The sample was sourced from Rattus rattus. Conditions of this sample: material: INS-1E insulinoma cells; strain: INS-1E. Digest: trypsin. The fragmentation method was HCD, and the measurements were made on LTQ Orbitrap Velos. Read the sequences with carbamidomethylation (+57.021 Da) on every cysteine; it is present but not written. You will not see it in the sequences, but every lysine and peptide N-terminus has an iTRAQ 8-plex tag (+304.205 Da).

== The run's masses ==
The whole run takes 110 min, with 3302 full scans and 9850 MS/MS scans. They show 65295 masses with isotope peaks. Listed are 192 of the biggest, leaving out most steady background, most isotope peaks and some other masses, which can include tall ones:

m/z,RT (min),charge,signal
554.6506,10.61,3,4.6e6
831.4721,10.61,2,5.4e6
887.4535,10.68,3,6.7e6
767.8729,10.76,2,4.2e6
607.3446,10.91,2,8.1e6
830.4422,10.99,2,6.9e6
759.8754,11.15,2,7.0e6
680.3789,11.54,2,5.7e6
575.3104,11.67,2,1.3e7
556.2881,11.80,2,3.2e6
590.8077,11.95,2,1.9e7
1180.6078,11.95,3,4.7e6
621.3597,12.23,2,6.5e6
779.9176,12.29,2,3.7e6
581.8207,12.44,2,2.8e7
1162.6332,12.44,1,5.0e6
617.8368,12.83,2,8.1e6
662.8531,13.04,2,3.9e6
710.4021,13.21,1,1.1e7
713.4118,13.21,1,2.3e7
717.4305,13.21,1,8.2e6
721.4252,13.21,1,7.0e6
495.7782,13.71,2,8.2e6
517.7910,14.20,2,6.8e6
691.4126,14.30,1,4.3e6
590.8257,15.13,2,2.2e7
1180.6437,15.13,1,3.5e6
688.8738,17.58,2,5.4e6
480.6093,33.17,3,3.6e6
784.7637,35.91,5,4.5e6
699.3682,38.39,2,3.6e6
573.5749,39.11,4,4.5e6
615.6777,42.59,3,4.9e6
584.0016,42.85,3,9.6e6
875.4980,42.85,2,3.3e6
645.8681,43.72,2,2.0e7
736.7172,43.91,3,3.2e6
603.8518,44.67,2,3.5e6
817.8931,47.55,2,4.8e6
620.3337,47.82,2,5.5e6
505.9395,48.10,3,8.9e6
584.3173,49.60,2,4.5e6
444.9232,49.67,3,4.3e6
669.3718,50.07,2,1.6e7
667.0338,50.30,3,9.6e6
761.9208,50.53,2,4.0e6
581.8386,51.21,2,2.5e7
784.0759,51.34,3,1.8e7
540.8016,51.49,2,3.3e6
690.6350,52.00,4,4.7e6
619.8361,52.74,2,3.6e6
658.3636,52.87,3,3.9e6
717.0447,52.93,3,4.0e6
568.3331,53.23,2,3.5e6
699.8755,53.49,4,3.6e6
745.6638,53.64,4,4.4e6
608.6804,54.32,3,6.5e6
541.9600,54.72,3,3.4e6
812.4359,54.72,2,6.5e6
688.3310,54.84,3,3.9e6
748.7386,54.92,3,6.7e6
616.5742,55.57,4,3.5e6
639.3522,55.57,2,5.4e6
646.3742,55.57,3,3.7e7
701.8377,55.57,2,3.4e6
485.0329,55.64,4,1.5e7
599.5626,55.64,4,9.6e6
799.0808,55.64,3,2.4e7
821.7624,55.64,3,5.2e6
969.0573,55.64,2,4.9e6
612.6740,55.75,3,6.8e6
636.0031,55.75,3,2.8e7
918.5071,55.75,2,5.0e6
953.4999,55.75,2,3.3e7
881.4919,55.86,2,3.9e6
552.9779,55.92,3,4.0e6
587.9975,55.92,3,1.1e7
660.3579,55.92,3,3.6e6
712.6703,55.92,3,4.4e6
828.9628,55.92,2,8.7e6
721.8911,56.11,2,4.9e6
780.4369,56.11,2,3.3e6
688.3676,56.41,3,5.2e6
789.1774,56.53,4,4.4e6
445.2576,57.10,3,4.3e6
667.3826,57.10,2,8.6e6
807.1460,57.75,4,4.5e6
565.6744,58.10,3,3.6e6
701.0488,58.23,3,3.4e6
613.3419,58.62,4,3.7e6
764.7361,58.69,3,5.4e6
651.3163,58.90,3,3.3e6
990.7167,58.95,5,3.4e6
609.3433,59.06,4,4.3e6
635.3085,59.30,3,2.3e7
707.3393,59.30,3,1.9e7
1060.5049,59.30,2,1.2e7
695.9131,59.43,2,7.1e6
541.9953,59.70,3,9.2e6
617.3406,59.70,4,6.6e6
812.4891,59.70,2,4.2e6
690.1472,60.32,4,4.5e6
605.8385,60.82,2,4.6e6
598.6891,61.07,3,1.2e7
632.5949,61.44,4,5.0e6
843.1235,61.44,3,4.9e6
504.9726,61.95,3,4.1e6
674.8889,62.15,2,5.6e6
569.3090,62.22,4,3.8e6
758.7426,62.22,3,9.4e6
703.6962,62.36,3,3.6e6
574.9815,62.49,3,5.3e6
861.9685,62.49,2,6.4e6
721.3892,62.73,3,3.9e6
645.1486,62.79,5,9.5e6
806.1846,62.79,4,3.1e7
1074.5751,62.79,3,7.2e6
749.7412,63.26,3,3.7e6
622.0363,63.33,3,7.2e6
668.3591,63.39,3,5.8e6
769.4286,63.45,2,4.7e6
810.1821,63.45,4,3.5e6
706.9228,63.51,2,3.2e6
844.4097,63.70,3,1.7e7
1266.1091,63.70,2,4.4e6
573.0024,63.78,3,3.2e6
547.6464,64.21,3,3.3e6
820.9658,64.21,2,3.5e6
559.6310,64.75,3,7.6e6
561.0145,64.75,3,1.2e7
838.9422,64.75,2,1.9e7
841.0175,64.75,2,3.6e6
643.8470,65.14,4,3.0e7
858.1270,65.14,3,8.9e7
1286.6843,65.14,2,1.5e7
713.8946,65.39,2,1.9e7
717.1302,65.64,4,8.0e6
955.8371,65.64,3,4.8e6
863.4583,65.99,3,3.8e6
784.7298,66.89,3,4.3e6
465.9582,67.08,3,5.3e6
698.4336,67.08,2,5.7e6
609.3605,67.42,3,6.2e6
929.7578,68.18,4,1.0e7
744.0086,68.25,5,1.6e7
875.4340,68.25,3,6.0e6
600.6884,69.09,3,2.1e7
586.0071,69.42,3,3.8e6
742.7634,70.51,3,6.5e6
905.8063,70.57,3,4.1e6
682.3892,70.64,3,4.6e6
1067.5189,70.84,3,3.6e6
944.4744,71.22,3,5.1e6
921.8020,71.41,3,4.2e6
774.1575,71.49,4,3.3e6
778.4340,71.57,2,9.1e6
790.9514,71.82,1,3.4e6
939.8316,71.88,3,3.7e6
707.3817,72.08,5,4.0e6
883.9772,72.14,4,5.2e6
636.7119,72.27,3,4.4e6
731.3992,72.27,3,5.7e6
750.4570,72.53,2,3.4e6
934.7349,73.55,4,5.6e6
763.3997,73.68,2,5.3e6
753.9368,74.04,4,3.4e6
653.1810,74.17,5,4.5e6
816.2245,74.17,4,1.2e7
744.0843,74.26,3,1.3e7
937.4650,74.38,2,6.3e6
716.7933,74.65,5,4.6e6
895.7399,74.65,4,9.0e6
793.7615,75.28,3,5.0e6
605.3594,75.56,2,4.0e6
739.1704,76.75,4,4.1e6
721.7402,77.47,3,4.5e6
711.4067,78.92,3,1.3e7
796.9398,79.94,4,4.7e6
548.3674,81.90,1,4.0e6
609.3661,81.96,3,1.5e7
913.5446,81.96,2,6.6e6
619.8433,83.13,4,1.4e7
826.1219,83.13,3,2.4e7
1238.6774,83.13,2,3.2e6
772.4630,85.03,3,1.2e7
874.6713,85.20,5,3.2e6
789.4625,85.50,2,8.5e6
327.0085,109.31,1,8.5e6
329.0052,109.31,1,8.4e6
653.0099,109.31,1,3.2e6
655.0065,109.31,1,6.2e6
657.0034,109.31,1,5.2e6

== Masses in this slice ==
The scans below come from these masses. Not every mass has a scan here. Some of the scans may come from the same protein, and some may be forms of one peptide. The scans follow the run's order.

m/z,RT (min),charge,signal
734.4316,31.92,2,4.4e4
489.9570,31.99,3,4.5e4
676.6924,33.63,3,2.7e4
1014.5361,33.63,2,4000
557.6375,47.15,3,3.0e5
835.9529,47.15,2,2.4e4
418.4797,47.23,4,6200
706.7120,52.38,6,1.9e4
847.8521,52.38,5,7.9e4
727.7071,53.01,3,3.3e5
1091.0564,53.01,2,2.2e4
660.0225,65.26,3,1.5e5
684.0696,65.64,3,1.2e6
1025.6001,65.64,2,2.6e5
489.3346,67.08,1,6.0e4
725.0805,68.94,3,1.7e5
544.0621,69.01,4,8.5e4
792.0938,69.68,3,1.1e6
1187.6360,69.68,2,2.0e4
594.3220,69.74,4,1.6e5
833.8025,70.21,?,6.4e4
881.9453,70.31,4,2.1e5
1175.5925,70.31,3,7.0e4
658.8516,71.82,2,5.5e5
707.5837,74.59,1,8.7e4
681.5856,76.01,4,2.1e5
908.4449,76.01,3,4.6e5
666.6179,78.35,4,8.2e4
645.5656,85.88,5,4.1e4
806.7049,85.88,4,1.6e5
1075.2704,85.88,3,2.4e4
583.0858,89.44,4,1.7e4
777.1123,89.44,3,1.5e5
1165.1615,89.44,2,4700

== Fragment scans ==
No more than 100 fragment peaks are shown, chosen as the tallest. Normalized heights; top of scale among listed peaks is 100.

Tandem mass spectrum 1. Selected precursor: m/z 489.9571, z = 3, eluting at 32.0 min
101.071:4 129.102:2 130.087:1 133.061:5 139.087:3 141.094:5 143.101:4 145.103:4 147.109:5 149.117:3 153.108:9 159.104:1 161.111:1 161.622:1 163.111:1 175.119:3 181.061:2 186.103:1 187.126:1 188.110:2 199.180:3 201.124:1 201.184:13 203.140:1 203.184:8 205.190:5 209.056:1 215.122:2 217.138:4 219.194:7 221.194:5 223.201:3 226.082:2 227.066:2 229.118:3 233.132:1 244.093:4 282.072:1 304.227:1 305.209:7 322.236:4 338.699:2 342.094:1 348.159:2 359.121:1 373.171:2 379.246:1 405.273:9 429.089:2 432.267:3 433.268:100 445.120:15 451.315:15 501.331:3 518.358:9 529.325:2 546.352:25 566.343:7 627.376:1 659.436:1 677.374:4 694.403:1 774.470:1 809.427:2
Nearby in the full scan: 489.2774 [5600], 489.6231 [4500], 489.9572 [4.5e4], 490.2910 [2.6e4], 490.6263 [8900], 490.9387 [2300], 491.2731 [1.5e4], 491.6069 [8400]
Fragment assignments: y1 +K = 451.315, y2 +D = 566.343, y3 +Q = 694.403, y4 +D = 809.427, b1 +Q = 433.268, b2 +I = 546.352, b3 +I = 659.436, b4 +D = 774.470, y3-17 = 677.374, y3-18(2+) = 338.699, b2-17 = 529.325, a1 = 405.273, a2 = 518.358, ID-28 internal = 201.124, ID internal = 229.118, DQ internal = 244.093, DQD internal = 359.121, Imm-Q = 101.071, tag ion = 305.209
Best match: QIIDQDK (confidence 0.99)

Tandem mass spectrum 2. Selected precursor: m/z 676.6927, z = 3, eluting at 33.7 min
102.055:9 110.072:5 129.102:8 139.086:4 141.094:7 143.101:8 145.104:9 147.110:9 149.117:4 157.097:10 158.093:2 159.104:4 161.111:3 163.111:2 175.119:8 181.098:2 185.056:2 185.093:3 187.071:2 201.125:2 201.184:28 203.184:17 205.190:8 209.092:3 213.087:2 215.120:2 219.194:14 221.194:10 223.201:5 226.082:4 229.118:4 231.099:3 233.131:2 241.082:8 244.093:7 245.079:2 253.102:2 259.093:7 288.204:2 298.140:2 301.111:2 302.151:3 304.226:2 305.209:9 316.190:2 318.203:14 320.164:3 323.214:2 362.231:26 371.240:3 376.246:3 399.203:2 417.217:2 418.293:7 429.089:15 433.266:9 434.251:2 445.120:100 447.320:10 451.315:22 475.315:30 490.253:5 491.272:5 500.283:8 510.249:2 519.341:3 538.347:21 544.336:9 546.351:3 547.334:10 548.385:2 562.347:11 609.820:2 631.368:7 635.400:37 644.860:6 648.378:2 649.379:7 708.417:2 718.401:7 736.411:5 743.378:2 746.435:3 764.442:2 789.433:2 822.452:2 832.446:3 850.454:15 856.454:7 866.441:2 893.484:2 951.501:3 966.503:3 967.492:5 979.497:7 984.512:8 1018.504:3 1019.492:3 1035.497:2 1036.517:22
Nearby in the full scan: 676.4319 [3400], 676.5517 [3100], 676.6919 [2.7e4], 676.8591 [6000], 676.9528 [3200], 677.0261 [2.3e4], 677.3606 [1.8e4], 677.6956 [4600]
Fragment assignments: y1 +K = 451.315, y2 +S = 538.347, y3 +P = 635.400, y3(2+) = 318.203, y4 +E = 764.442, y5 +E = 893.484, b1 +G = 362.231, b2 +I = 475.315, b3 +S = 562.347, b4 +S = 649.379, b5 +S = 736.411, b6 +N = 850.454, b7 +E = 979.497, b8 +G = 1036.517, y4-18 = 746.435, b3-18 = 544.336, b4-18 = 631.368, b5-18 = 718.401, b6-18 = 832.446, b8-18 = 1018.504, b8-17 = 1019.492, a2 = 447.320, a5 = 708.417, a6 = 822.452, a7 = 951.501, NEG internal = 301.111, Imm-E = 102.055, tag ion = 305.209
Best match: GISSSNEGVEEPSK (confidence 0.99)

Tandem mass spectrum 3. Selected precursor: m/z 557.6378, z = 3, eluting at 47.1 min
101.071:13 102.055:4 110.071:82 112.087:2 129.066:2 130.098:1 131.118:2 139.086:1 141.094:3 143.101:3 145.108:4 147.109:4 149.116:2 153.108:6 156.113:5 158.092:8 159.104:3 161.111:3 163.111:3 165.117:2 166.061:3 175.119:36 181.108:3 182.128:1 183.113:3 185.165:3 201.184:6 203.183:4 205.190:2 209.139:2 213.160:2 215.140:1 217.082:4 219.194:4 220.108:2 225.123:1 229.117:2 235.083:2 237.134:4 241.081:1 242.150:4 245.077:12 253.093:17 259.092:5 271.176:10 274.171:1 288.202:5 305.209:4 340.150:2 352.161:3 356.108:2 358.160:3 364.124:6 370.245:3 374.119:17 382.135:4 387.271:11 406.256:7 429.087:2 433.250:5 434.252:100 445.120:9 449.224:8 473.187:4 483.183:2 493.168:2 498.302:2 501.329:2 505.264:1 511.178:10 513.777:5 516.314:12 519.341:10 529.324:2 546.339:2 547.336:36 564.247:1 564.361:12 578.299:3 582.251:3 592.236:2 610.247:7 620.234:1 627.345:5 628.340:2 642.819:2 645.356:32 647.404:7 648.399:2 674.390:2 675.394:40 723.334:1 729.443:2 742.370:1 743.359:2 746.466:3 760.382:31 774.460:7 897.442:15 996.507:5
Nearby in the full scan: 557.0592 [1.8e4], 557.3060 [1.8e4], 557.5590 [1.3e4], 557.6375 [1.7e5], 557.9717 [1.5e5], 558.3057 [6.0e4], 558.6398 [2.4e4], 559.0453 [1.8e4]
Fragment assignments: y1 +R = 175.119, y2 +L = 288.202, y3 +V = 387.271, y4 +E = 516.314, y5 +E = 645.356, y6 +D = 760.382, y7 +H = 897.442, y7(2+) = 449.224, y8 +V = 996.507, b1 +E = 434.252, b2 +L = 547.336, b3 +Q = 675.394, b4 +V = 774.460, b6(2+) +HD = 513.777, b7(2+) +E = 578.299, b8(2+) +E = 642.819, y1-17 = 158.092, y2-17 = 271.176, y3-17 = 370.245, y4-18 = 498.302, y5-18 = 627.345, y6-18 = 742.370, y6-17 = 743.359, b2-18 = 529.324, b6-17(2+) = 505.264, a1 = 406.256, a2 = 519.341, a3 = 647.404, a4 = 746.466, VL-28 internal = 185.165, VH-28 internal = 209.139, VL internal = 213.160, DE-28 internal = 217.082, EV internal = 229.117, VH internal = 237.134, EE-18 internal = 241.081, LQ internal = 242.150, DE internal = 245.077, HD internal = 253.093, EE internal = 259.092, EEV-18 internal = 340.150, VHD internal = 352.161, DEE-18 internal = 356.108, EEV internal = 358.160, HDE-18 internal = 364.124, DEE internal = 374.119, HDE internal = 382.135, DEEV internal = 473.187, HDEE internal = 511.178, Imm-Q = 101.071, Imm-E = 102.055, Imm-H = 110.071, Imm-R-17 = 112.087, tag ion = 305.209, y5-18+i = 628.340, a3+i = 648.399
Best match: ELQVHDEEVLR (confidence 0.99)

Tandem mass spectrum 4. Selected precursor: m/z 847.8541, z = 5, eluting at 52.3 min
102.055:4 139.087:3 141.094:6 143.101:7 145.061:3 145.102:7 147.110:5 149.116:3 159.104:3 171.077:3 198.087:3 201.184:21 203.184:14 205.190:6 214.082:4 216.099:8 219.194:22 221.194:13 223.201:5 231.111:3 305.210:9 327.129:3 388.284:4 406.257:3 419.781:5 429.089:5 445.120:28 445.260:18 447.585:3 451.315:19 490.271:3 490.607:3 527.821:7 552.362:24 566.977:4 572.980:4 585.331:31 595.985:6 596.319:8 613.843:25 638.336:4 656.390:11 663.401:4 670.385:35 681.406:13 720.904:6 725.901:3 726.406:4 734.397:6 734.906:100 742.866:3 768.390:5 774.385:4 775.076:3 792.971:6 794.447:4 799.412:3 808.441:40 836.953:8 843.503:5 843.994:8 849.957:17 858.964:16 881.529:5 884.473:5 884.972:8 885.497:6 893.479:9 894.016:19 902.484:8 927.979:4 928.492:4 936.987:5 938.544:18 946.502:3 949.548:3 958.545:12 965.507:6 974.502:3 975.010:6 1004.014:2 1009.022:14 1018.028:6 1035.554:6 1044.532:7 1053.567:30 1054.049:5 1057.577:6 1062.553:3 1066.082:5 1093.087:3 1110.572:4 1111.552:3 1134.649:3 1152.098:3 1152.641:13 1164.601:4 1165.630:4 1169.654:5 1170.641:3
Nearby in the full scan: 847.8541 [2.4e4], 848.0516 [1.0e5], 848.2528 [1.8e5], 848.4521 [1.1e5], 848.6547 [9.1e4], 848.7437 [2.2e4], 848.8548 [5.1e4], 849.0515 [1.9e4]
Fragment assignments: y1 +K = 451.315, y2 +T = 552.362, y3 +E = 681.406, y5 +SL = 881.529, y6 +G = 938.544, y15(3+) = 734.397, b1 +T = 406.257, b2(2+) +K = 419.781, b4(2+) +SE = 527.821, b5 +N[Deamidated] = 1169.654, b5(2+) = 585.331, b6(2+) +G = 613.843, b7(2+) +L = 670.385, b8(2+) +E = 734.906, b9(2+) +F = 808.441, b10(2+) +T = 858.964, b11(2+) +S = 902.484, b13(2+) +SG = 974.502, b14(2+) +S = 1018.028, b16(2+) +AN = 1110.572, y3-18 = 663.401, y7-17 = 1035.554, y12-17(2+) = 949.548, b5-17 = 1152.641, b8-18(2+) = 725.901, b8-17(2+) = 726.406, b10-18(2+) = 849.957, b11-18(2+) = 893.479, b12-18(2+) = 936.987, b13-18(2+) = 965.507, b14-18(2+) = 1009.022, b15-18(2+) = 1044.532, b17-18(2+) = 1152.098, SG internal = 145.061, NT-18 internal = 198.087, NT internal = 216.099, Imm-E = 102.055, tag ion = 305.210, b13(2+)+i = 975.010, b5+i = 1170.641
Best match: TKSEN[Deamidated]GLEFTSSGSANTETTKVNGSLETK (confidence 0.98)

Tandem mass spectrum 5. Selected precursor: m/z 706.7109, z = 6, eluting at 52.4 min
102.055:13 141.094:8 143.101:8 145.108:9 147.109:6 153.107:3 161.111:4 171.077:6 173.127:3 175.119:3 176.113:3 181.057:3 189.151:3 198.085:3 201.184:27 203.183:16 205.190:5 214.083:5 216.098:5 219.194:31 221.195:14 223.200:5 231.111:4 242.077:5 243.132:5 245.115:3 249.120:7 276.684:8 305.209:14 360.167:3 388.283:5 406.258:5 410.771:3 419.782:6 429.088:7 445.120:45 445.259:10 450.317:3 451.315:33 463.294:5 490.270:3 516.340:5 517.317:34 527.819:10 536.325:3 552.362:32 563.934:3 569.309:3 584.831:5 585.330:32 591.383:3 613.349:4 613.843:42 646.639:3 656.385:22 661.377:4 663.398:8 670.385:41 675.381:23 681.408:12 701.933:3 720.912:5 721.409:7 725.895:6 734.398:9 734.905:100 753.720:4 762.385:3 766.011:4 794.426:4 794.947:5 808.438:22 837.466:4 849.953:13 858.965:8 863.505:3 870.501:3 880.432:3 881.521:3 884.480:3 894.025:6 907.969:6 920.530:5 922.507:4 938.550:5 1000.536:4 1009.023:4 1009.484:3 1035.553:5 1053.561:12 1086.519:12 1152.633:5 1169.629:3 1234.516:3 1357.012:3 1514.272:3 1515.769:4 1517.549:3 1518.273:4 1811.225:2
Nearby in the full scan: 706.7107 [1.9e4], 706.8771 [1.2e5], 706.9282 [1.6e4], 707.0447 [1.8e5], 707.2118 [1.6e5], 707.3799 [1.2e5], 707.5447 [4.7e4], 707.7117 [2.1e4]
Same neutral mass as scan 4, at another charge and at about the same time. The peaks in common include that scan's b8(2+), b9(2+), b10(2+), y1, y2, y3, y5 and y6.
Fragment assignments: y1 +K = 451.315, y2 +T = 552.362, y2(2+) = 276.684, y3 +E = 681.408, y5 +SL = 881.521, y6 +G = 938.550, b1 +T = 406.258, b2(2+) +K = 419.782, b3(2+) +S = 463.294, b4(2+) +E = 527.819, b5(2+) +N[Deamidated] = 585.330, b6(2+) +G = 613.843, b7(2+) +L = 670.385, b8(2+) +E = 734.905, b9(2+) +F = 808.438, b10(2+) +T = 858.965, y3-18 = 663.398, y5-18 = 863.505, y6-18 = 920.530, y7-17 = 1035.553, b2-18(2+) = 410.771, b5-17 = 1152.633, b7-18(2+) = 661.377, b8-18(2+) = 725.895, b10-18(2+) = 849.953, b14-18(2+) = 1009.023, NT-18 internal = 198.085, NT internal = 216.098, FT-18 internal = 231.111, LE internal = 243.132, FT internal = 249.120, Imm-E = 102.055, tag ion = 305.209
Best match: TKSEN[Deamidated]GLEFTSSGSANTETTKVNGSLETK (confidence 0.90)

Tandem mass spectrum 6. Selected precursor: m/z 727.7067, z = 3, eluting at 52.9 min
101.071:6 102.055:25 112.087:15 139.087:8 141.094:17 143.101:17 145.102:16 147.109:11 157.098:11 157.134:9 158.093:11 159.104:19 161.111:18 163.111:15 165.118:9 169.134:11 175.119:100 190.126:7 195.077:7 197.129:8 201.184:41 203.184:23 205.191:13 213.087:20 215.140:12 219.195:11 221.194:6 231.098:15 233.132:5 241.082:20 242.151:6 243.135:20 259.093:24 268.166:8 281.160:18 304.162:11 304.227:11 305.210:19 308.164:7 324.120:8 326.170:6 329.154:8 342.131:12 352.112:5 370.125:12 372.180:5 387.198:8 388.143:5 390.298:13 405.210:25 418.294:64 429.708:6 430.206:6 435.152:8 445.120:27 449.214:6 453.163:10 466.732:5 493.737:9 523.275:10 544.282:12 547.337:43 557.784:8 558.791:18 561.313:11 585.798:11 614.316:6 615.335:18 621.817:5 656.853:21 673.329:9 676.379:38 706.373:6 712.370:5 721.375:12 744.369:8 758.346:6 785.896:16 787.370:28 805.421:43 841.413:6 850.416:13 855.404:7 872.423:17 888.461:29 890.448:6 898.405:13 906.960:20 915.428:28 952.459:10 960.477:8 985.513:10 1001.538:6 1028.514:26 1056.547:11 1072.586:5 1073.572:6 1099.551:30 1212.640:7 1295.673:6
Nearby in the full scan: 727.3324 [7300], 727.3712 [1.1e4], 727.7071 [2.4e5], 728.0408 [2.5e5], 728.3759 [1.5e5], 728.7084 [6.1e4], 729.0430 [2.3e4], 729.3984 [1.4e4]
Fragment assignments: y1 +R = 175.119, y2 +E = 304.162, y3 +T = 405.210, y4 +R = 561.313, y4(2+) = 281.160, y7(2+) +QNE = 466.732, y8(2+) +L = 523.275, y9(2+) +A = 558.791, y10(2+) +L = 615.335, b1 +I = 418.294, b2 +E = 547.337, b3 +E = 676.379, b4 +E = 805.421, b5 +M[Oxidation] = 952.459, y1-17 = 158.093, y3-18 = 387.198, y4-17 = 544.282, y5-17 = 673.329, y6-17 = 787.370, y7-17 = 915.428, y8-17 = 1028.514, y9-17 = 1099.551, y10-17 = 1212.640, y12-18(2+) = 744.369, b5-64 = 888.461, b6-64 = 1001.538, b7-64 = 1072.586, a1 = 390.298, parent-64(3+) = 706.373, TE-18 internal = 213.087, TE internal = 231.098, EE-18 internal = 241.082, LQ internal = 242.151, EE internal = 259.093, Imm-Q = 101.071, Imm-E = 102.055, Imm-R-17 = 112.087, tag ion = 305.210, b7-64+i = 1073.572
Best match: IEEEM[Oxidation]LALQNERTER (confidence 0.99)

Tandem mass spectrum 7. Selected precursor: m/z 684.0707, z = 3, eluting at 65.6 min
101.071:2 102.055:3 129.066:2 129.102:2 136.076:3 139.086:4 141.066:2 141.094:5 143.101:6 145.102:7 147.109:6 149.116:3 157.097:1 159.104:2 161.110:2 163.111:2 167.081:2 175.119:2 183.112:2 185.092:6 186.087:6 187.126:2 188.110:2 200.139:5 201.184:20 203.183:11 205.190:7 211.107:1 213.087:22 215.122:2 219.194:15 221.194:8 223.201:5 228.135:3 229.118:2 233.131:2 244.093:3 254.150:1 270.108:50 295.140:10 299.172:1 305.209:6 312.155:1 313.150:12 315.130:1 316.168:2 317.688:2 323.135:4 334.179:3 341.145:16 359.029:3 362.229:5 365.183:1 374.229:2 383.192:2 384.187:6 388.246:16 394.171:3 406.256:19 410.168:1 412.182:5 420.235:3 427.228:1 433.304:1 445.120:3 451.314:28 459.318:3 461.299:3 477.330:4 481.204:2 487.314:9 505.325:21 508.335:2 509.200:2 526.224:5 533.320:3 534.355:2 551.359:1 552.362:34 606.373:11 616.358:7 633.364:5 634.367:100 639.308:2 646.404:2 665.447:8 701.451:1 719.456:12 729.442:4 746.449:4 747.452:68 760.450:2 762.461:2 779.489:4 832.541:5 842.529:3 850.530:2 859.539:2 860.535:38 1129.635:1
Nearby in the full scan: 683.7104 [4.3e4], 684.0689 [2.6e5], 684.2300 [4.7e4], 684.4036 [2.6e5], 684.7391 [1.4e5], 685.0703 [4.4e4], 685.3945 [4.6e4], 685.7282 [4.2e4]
Fragment assignments: y1 +K = 451.314, y2 +T = 552.362, y3 +L = 665.447, y4 +N = 779.489, y5 +A = 850.530, b1 +T = 406.256, b2 +V = 505.325, b3 +E = 634.367, b4 +L = 747.452, b5 +L = 860.535, b8 +PDG = 1129.635, y1-18 = 433.304, y2-18 = 534.355, y4-17 = 762.461, b2-18 = 487.314, b3-18 = 616.358, b4-18 = 729.442, b5-18 = 842.529, a2 = 477.330, a3 = 606.373, a4 = 719.456, a5 = 832.541, GA-28 internal = 101.071, GA internal = 129.066, PD-28 internal = 185.092, AN internal = 186.087, NL-28 internal = 200.139, VE-18 internal = 211.107, PD internal = 213.087, NL internal = 228.135, VE internal = 229.118, DGA internal = 244.093, PDG internal = 270.108, ANL internal = 299.172, DGAA internal = 315.130, PDGA internal = 341.145, LPDG internal = 383.192, PDGAA internal = 412.182, PDGAAN internal = 526.224, Imm-E = 102.055, tag ion = 305.209
Best match: TVELLPDGAANLTK (confidence 0.99)

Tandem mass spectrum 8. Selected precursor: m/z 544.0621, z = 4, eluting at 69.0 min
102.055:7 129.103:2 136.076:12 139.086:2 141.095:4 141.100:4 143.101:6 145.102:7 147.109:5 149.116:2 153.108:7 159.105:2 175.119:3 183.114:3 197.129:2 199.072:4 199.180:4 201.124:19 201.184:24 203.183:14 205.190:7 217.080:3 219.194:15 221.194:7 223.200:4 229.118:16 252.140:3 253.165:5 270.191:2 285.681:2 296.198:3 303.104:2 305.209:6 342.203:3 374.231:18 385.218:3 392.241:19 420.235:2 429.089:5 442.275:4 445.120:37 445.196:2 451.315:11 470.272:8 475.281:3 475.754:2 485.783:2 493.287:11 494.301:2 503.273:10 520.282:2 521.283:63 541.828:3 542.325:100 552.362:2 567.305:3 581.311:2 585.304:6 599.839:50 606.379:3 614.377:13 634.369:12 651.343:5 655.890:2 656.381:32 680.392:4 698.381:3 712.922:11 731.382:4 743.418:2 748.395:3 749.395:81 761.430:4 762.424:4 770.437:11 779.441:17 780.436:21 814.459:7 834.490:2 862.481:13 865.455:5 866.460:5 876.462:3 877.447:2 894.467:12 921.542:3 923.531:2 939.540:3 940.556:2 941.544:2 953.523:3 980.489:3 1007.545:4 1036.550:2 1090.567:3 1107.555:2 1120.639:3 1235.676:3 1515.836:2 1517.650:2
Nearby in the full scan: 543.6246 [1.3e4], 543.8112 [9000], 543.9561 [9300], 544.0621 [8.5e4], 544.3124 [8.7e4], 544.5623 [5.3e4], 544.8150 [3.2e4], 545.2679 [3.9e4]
Fragment assignments: y1 +K = 451.315, y2 +Y = 614.377, y3 +E = 743.418, y4 +A = 814.459, y5(2+) +R = 485.783, y6(2+) +I = 542.325, y7(2+) +D = 599.839, y8(2+) +L = 656.381, y9(2+) +L = 712.922, y10(2+) +D = 770.437, b1 +S = 392.241, b2 +E = 521.283, b3 +L = 634.369, b4 +D = 749.395, b5 +L = 862.481, b9(2+) = 680.392, b11(2+) +AE = 780.436, y5-17 = 953.523, y10-18(2+) = 761.430, b2-18 = 503.273, b4-18 = 731.382, a2 = 493.287, a3 = 606.379, a5 = 834.490, LD-28 internal = 201.124, LD internal = 229.118, IR internal = 270.191, LDL internal = 342.203, DIR internal = 385.218, IRAE internal = 470.272, Imm-E = 102.055, Imm-Y = 136.076, tag ion = 305.209
Best match: SELDLLDIRAEYK (confidence 0.99)

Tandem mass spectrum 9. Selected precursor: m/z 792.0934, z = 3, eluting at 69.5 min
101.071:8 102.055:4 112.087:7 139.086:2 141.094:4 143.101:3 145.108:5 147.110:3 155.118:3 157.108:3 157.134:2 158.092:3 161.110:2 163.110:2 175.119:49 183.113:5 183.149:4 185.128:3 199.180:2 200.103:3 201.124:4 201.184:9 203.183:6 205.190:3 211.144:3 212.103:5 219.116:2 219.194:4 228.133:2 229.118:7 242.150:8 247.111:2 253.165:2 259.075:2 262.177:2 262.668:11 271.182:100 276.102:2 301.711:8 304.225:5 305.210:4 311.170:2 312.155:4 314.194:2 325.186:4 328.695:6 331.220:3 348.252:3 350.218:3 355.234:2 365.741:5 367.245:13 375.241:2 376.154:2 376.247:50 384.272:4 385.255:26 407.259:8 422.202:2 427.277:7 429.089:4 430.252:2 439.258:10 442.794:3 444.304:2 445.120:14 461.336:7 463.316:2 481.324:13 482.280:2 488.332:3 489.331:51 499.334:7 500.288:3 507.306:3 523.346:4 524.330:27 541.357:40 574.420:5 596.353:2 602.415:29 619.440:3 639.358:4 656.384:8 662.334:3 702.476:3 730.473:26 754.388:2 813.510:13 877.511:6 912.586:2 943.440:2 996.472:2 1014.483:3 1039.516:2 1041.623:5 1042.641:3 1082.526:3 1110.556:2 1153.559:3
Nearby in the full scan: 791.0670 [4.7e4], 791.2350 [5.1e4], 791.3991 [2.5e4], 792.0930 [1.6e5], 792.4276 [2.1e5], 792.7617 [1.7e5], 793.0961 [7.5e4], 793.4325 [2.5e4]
Fragment assignments: y1 +R = 175.119, y2 +R = 331.220, y3 +L = 444.304, y4 +P = 541.357, y4(2+) = 271.182, y5 +D = 656.384, y5(2+) = 328.695, b1 +A = 376.247, b2 +L = 489.331, b3 +L = 602.415, b4 +Q = 730.473, b5 +M[Oxidation] = 877.511, y1-18 = 157.108, y1-17 = 158.092, y2-17 = 314.194, y3-17 = 427.277, y4-18 = 523.346, y4-17 = 524.330, y4-17(2+) = 262.668, y5-17 = 639.358, y6-17 = 754.388, y10-17 = 1082.526, y11-17 = 1153.559, b5-64 = 813.510, b6-64 = 912.586, b7-64 = 1041.623, a1 = 348.252, a2 = 461.336, a3 = 574.420, a4 = 702.476, PL-28 internal = 183.149, AGA internal = 200.103, VE-28 internal = 201.124, PL internal = 211.144, M[Oxidation]V-28 internal = 219.116, VAG internal = 228.133, VE internal = 229.118, LQ internal = 242.150, M[Oxidation]V internal = 247.111, QM[Oxidation] internal = 276.102, LLQ internal = 355.234, PLR internal = 367.245, M[Oxidation]VE internal = 376.154, Imm-Q = 101.071, Imm-E = 102.055, Imm-R-17 = 112.087, tag ion = 305.210, b7-64+i = 1042.641
Best match: ALLQM[Oxidation]VEVAGAAEDDPLRR (confidence 0.99)

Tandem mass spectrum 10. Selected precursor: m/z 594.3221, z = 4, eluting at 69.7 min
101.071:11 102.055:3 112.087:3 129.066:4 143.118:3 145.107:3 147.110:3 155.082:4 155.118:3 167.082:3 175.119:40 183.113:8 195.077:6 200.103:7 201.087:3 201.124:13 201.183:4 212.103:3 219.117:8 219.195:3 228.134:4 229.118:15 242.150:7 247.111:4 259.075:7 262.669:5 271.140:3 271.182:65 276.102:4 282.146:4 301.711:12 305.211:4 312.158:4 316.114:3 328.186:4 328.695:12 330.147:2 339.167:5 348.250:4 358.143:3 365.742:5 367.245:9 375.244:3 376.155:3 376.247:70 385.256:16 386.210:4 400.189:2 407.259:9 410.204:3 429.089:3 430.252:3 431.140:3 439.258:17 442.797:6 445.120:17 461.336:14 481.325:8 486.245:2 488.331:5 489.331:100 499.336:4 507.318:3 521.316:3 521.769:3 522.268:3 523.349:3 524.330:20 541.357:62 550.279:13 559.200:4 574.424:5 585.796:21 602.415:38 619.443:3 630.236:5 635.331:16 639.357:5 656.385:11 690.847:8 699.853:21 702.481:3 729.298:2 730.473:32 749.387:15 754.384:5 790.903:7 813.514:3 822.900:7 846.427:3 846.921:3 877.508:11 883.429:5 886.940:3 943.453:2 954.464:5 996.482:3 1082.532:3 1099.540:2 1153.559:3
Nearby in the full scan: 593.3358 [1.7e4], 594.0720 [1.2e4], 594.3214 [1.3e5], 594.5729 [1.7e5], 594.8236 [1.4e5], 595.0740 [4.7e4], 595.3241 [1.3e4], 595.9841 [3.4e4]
Same neutral mass as scan 9, in a different charge state and at about the same time. Recurring here: that scan's b3, b4, b5, y1, y4, y4(2+), y5 and y5(2+).
Fragment assignments: y1 +R = 175.119, y4 +PLR = 541.357, y4(2+) = 271.182, y5 +D = 656.385, y5(2+) = 328.695, y6(2+) +D = 386.210, y8(2+) +AE = 486.245, y9(2+) +A = 521.769, y10 +G = 1099.540, y10(2+) = 550.279, y11(2+) +A = 585.796, y12(2+) +V = 635.331, y13(2+) +E = 699.853, y14(2+) +V = 749.387, y15(2+) +M[Oxidation] = 822.900, y16(2+) +Q = 886.940, b1 +A = 376.247, b2 +L = 489.331, b3 +L = 602.415, b4 +Q = 730.473, b5 +M[Oxidation] = 877.508, y4-18 = 523.349, y4-17 = 524.330, y4-17(2+) = 262.669, y5-17 = 639.357, y6-17 = 754.384, y7-17 = 883.429, y8-17 = 954.464, y10-17 = 1082.532, y11-17 = 1153.559, y13-18(2+) = 690.847, y15-64(2+) = 790.903, b5-64 = 813.514, a1 = 348.250, a2 = 461.336, a3 = 574.424, a4 = 702.481, AG internal = 129.066, AGA internal = 200.103, AE internal = 201.087, VE-28 internal = 201.124, M[Oxidation]V-28 internal = 219.117, VAG internal = 228.134, VE internal = 229.118, LQ internal = 242.150, M[Oxidation]V internal = 247.111, AGAA internal = 271.140, QM[Oxidation] internal = 276.102, AED internal = 316.114, VEV internal = 328.186, M[Oxidation]VE-18 internal = 358.143, PLR internal = 367.245, M[Oxidation]VE internal = 376.155, AEDD internal = 431.140, Imm-Q = 101.071, Imm-E = 102.055, Imm-R-17 = 112.087, tag ion = 305.211, y9(2+)+i = 522.268
Best match: ALLQM[Oxidation]VEVAGAAEDDPLRR (confidence 0.99)

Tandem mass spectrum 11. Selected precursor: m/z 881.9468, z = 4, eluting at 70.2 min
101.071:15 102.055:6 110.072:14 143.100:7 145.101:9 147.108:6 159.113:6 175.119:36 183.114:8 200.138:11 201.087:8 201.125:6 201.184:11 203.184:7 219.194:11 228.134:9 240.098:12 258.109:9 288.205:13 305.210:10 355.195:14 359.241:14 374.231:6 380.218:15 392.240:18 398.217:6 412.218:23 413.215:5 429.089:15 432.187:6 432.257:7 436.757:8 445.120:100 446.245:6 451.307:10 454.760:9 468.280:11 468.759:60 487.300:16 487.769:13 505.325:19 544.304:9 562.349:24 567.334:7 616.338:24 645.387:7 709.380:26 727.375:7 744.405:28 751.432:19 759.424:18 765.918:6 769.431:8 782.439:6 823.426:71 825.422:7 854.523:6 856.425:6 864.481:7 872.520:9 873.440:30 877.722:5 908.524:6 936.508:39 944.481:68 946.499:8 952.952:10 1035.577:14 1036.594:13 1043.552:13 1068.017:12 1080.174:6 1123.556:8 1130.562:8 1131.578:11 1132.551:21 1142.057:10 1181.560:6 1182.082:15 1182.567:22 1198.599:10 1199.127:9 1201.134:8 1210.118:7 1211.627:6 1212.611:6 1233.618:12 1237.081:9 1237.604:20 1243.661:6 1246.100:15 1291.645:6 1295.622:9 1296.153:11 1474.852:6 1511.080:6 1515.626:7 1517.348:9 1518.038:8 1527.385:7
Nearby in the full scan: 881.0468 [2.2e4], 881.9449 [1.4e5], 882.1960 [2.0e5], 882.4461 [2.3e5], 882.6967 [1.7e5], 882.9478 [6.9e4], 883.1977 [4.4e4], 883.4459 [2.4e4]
Fragment assignments: y1 +R = 175.119, y2 +L = 288.205, y3 +A = 359.241, y4 +Q = 487.300, y5 +E = 616.338, y6 +Q = 744.405, y7 +E = 873.440, y8 +A = 944.481, y9 +V = 1043.552, y10 +S = 1130.562, y11 +L = 1243.661, y20(2+) = 1181.560, b1 +S = 392.240, b2 +L = 505.325, b3 +G = 562.349, b4 +M[Oxidation] = 709.380, b5 +N = 823.426, b6 +L = 936.508, b7 +V = 1035.577, y6-17 = 727.375, y7-17 = 856.425, y21-17(2+) = 1237.081, b4-64 = 645.387, b5-64 = 759.424, b6-64 = 872.520, b16-18(2+) = 1068.017, b17-18(2+) = 1132.551, a6 = 908.524, LGM[Oxidation]N internal = 432.187, Imm-Q = 101.071, Imm-E = 102.055, tag ion = 305.210, b7+i = 1036.594, y10+i = 1131.578
Best match: SLGM[Oxidation]NLVQVETECRQSELSVAEQEQALR (confidence 0.99)

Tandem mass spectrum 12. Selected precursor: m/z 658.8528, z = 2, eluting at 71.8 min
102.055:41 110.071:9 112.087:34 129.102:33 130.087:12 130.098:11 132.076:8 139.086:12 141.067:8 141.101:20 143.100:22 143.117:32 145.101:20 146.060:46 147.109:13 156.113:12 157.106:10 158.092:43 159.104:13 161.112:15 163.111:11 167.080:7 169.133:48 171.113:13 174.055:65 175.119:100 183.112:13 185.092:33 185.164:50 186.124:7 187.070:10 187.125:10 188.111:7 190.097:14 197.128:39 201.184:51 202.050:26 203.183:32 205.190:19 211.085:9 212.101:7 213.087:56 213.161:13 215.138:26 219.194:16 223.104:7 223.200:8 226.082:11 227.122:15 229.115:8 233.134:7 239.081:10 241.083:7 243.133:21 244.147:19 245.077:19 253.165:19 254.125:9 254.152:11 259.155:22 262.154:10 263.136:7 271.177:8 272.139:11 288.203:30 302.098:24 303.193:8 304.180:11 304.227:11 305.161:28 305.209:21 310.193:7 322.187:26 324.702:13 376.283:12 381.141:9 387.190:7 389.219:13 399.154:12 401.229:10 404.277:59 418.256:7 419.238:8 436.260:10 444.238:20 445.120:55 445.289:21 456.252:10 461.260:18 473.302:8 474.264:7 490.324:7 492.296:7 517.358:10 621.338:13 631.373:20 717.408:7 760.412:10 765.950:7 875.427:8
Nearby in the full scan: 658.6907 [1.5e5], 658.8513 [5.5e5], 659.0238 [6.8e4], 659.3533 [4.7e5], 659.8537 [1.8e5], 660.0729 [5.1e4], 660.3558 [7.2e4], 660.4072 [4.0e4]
Fragment assignments: -
Best match: not identified

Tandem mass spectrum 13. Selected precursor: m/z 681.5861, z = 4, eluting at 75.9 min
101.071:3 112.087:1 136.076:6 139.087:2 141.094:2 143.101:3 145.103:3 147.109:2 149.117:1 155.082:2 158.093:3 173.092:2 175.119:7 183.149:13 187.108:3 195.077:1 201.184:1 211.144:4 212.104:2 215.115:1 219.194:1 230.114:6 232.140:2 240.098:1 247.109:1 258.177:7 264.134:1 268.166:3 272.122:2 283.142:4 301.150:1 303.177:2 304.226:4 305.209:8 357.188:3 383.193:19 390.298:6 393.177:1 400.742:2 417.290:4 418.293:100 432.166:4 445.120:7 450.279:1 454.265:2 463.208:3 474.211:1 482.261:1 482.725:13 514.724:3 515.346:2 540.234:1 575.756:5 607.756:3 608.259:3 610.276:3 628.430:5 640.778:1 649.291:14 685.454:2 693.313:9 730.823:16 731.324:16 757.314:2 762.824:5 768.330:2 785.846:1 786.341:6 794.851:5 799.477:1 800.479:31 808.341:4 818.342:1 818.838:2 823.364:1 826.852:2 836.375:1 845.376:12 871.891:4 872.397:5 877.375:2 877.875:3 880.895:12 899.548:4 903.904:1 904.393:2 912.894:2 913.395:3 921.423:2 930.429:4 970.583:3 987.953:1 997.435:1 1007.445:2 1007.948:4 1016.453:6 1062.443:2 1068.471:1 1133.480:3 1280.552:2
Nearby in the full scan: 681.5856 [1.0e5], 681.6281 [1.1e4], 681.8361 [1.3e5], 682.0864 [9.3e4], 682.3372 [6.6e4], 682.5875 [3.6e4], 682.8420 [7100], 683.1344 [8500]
Fragment assignments: y1 +R = 175.119, y2 +G = 232.140, y3 +A = 303.177, y4 +C = 463.208, y5 +F = 610.276, y6 +M[Oxidation] = 757.314, y8(2+) +RD = 514.724, y10(2+) +AD = 607.756, y12(2+) +YF = 762.824, y13(2+) +Q = 826.852, y14(2+) +T = 877.375, y15(2+) +A = 912.894, b1 +L = 418.293, b2 +P = 515.346, b3 +I = 628.430, b4 +G = 685.454, b5 +D = 800.479, b6 +V = 899.548, b7 +A = 970.583, y1-17 = 158.093, y2-17 = 215.115, y6-64 = 693.313, y7-64 = 808.341, y8-64(2+) = 482.725, y10-64(2+) = 575.756, y12-64(2+) = 730.823, y13-64(2+) = 794.851, y13-17(2+) = 818.342, y14-64(2+) = 845.376, y15-64(2+) = 880.895, a1 = 390.298, PIG internal = 268.166, GDV internal = 272.122, ATQ-18 internal = 283.142, ATQ internal = 301.150, PIGD internal = 383.193, TQY internal = 393.177, PIGDV internal = 482.261, Imm-Q = 101.071, Imm-R-17 = 112.087, Imm-Y = 136.076, tag ion = 305.209, y10(2+)+i = 608.259, y12-64(2+)+i = 731.324, y13-17(2+)+i = 818.838, y14(2+)+i = 877.875, y15(2+)+i = 913.395
Best match: LPIGDVATQYFADRDM[Oxidation]FCAGR (confidence 0.99)

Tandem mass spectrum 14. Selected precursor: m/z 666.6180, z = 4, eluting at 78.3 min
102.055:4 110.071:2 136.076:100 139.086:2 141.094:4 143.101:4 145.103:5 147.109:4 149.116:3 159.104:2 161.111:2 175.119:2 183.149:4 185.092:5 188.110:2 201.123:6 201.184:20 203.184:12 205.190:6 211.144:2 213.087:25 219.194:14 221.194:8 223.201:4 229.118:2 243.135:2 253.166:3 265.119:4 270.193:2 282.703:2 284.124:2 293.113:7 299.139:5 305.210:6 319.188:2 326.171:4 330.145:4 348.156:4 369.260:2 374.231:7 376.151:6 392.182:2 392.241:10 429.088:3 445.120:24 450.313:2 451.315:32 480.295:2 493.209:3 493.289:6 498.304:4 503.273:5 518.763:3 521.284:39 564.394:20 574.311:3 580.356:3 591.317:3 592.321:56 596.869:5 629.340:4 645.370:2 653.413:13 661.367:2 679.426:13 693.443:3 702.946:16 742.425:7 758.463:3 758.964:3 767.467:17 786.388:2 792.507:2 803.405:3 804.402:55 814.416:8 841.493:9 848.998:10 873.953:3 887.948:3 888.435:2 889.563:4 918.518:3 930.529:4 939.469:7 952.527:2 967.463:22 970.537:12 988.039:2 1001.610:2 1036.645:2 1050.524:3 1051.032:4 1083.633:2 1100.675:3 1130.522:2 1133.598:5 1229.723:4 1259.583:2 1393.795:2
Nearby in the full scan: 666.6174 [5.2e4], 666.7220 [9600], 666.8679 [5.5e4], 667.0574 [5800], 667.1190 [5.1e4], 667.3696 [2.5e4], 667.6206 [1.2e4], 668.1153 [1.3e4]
Fragment assignments: y1 +K = 451.315, y2 +L = 564.394, y2(2+) = 282.703, y3 +D = 679.426, y4 +I = 792.507, y5 +P = 889.563, y7(2+) +RF = 596.869, y8(2+) +I = 653.413, y9(2+) +V = 702.946, y10(2+) +E = 767.467, y11(2+) +Y = 848.998, y12(2+) +Y = 930.529, y13(2+) +D = 988.039, b1 +S = 392.241, b2 +E = 521.284, b3 +A = 592.321, b5 +PD = 804.402, b6 +Y = 967.463, b7 +Y = 1130.522, b8 +E = 1259.583, b11(2+) +VIR = 814.416, b12(2+) +F = 887.948, b15(2+) +PID = 1050.524, y10-18(2+) = 758.463, b2-18 = 503.273, b3-18 = 574.311, b5-18 = 786.388, a2 = 493.289, a6 = 939.469, PI-28 internal = 183.149, PD-28 internal = 185.092, EV-28 internal = 201.123, PI internal = 211.144, PD internal = 213.087, EV internal = 229.118, YE-28 internal = 265.119, IR internal = 270.193, APD internal = 284.124, YE internal = 293.113, PID internal = 326.171, VIR internal = 369.260, PDY internal = 376.151, YEV internal = 392.182, EVIR internal = 498.304, Imm-E = 102.055, Imm-Y = 136.076, tag ion = 305.210, y10-18(2+)+i = 758.964, b12(2+)+i = 888.435, b15(2+)+i = 1051.032
Best match: SEAPDYYEVIRFPIDLK (confidence 0.99)

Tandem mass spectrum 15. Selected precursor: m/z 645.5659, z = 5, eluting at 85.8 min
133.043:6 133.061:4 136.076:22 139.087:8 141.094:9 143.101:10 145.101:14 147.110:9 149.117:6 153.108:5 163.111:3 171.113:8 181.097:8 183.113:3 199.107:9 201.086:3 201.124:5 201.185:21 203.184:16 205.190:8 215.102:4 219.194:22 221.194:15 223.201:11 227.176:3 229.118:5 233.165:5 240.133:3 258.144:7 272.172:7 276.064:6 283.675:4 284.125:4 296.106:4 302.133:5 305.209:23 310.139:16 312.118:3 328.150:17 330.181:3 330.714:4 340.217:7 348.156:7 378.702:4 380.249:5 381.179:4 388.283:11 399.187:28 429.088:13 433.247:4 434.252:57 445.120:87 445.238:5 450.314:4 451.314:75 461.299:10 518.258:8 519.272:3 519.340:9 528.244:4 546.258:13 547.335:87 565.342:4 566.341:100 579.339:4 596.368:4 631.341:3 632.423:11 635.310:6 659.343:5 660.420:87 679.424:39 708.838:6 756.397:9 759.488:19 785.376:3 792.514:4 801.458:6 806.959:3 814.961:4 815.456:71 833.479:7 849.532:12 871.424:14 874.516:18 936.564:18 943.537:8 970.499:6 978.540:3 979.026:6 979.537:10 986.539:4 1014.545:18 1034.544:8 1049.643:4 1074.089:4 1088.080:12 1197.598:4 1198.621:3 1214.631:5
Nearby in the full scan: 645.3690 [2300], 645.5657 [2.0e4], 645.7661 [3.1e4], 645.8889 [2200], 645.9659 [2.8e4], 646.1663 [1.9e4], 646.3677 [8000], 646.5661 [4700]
Fragment assignments: y1 +K = 451.314, y2 +D = 566.341, y2(2+) = 283.675, y3 +L = 679.424, y3(2+) = 340.217, y4 +L = 792.514, y5 +G = 849.532, y6 +S = 936.564, y7 +I = 1049.643, b1 +E = 434.252, b2 +L = 547.335, b3 +L = 660.420, b4 +V = 759.488, b5 +D = 874.516, b6 +C = 1034.544, b7 +Y = 1197.598, b8(2+) +K = 815.456, b11(2+) +PTE = 979.026, b12(2+) +A = 1014.545, b13(2+) +F = 1088.080, a2 = 519.340, a3 = 632.423, GL internal = 171.113, PT-18 internal = 181.097, IS-18 internal = 183.113, PT internal = 199.107, EA internal = 201.086, IS internal = 201.124, VD internal = 215.102, LL internal = 227.176, LD internal = 229.118, ISG-18 internal = 240.133, ISG internal = 258.144, DC internal = 276.064, TEA-18 internal = 284.125, TEA internal = 302.133, PTE-18 internal = 310.139, PTE internal = 328.150, EAF internal = 348.156, PTEA internal = 399.187, PTEAF internal = 546.258, YK internal = 596.368, PTEAFI internal = 659.343, CYK internal = 756.397, DCYK internal = 871.424, Imm-C(cam) = 133.043, Imm-Y = 136.076, tag ion = 305.209, b11(2+)+i = 979.537, b7+i = 1198.621
Best match: ELLVDCYKPTEAFISGLLDK (confidence 0.99)

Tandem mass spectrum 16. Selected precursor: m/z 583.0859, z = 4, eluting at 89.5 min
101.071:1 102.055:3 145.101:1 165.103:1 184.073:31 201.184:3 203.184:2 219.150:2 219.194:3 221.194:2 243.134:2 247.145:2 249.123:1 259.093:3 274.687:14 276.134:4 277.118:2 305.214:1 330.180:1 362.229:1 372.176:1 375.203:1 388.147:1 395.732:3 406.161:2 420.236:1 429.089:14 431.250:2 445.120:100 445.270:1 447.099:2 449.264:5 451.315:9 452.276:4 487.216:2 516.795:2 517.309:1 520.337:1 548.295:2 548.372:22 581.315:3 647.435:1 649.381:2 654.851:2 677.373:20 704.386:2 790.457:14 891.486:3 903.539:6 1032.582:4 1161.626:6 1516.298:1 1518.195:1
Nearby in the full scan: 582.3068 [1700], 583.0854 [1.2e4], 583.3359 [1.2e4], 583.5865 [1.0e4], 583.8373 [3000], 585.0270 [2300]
Fragment assignments: y1 +K = 451.315, y2 +P = 548.372, y2(2+) = 274.687, y3 +V = 647.435, b1 +G = 362.229, b2 +S = 449.264, b4 +VE = 677.373, b5 +L = 790.457, b6 +L = 903.539, b7 +E = 1032.582, b8 +E = 1161.626, b2-18 = 431.250, a3 = 520.337, a4 = 649.381, LEE internal = 372.176, VFQ internal = 375.203, EEF-18 internal = 388.147, EEF internal = 406.161, Imm-Q = 101.071, Imm-E = 102.055, tag ion = 305.214
Best match: GSVELLEEFVFQVPK (confidence 0.99)

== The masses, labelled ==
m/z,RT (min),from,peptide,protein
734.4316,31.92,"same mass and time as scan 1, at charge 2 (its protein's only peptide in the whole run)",QIIDQDK,Tjp1 (rests on one peptide)
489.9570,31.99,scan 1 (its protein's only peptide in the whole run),QIIDQDK,Tjp1 (rests on one peptide)
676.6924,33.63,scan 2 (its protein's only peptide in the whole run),GISSSNEGVEEPSK,Cdkn2aip (rests on one peptide)
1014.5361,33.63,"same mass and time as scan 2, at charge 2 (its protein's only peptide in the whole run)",GISSSNEGVEEPSK,Cdkn2aip (rests on one peptide)
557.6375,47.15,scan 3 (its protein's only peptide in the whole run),ELQVHDEEVLR,Frmd8 (rests on one peptide)
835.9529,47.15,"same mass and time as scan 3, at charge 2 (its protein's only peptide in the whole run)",ELQVHDEEVLR,Frmd8 (rests on one peptide)
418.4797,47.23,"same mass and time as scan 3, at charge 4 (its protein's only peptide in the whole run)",ELQVHDEEVLR,Frmd8 (rests on one peptide)
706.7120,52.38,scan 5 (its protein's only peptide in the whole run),TKSEN[Deamidated]GLEFTSSGSANTETTKVNGSLETK,Vdac1 (rests on one peptide)
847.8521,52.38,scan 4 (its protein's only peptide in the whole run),TKSEN[Deamidated]GLEFTSSGSANTETTKVNGSLETK,Vdac1 (rests on one peptide)
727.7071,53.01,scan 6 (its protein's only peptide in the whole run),IEEEM[Oxidation]LALQNERTER,Taok1 (rests on one peptide)
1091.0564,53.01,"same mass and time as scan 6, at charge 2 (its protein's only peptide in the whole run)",IEEEM[Oxidation]LALQNERTER,Taok1 (rests on one peptide)
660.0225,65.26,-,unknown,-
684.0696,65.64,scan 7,TVELLPDGAANLTK,Ccdc22
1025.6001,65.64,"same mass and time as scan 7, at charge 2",TVELLPDGAANLTK,Ccdc22
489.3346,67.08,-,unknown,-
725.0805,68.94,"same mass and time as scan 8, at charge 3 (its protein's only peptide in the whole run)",SELDLLDIRAEYK,Anxa11 (rests on one peptide)
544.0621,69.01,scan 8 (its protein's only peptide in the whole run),SELDLLDIRAEYK,Anxa11 (rests on one peptide)
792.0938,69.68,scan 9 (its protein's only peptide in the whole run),ALLQM[Oxidation]VEVAGAAEDDPLRR,Slc4a2 (rests on one peptide)
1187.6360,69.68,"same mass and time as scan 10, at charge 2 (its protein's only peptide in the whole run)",ALLQM[Oxidation]VEVAGAAEDDPLRR,Slc4a2 (rests on one peptide)
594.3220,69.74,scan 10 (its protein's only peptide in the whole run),ALLQM[Oxidation]VEVAGAAEDDPLRR,Slc4a2 (rests on one peptide)
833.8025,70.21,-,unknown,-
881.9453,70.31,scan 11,SLGM[Oxidation]NLVQVETECRQSELSVAEQEQALR,Ccdc22
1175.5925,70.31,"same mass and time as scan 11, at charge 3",SLGM[Oxidation]NLVQVETECRQSELSVAEQEQALR,Ccdc22
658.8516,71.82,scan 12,unknown,-
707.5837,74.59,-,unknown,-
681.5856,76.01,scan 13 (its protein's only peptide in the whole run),LPIGDVATQYFADRDM[Oxidation]FCAGR,Cct7 (rests on one peptide)
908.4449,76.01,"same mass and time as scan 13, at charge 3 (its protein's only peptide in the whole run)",LPIGDVATQYFADRDM[Oxidation]FCAGR,Cct7 (rests on one peptide)
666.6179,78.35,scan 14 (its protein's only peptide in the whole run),SEAPDYYEVIRFPIDLK,Kat2a (rests on one peptide)
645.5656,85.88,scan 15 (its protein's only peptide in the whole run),ELLVDCYKPTEAFISGLLDK,Ppp1r14b (rests on one peptide)
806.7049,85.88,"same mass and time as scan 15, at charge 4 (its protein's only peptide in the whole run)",ELLVDCYKPTEAFISGLLDK,Ppp1r14b (rests on one peptide)
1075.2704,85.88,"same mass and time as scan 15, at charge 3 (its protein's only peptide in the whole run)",ELLVDCYKPTEAFISGLLDK,Ppp1r14b (rests on one peptide)
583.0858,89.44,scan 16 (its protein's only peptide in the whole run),GSVELLEEFVFQVPK,Ints15 (rests on one peptide)
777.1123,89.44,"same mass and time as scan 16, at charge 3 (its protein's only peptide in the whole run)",GSVELLEEFVFQVPK,Ints15 (rests on one peptide)
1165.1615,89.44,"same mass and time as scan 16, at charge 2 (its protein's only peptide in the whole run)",GSVELLEEFVFQVPK,Ints15 (rests on one peptide)

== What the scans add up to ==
- Scans 7 and 11: 2 peptides of Coiled-coil domain-containing protein 22 (Ccdc22, P86182, Rattus norvegicus). These scans cover residues 357-384 and 389-402 of its 627 residues.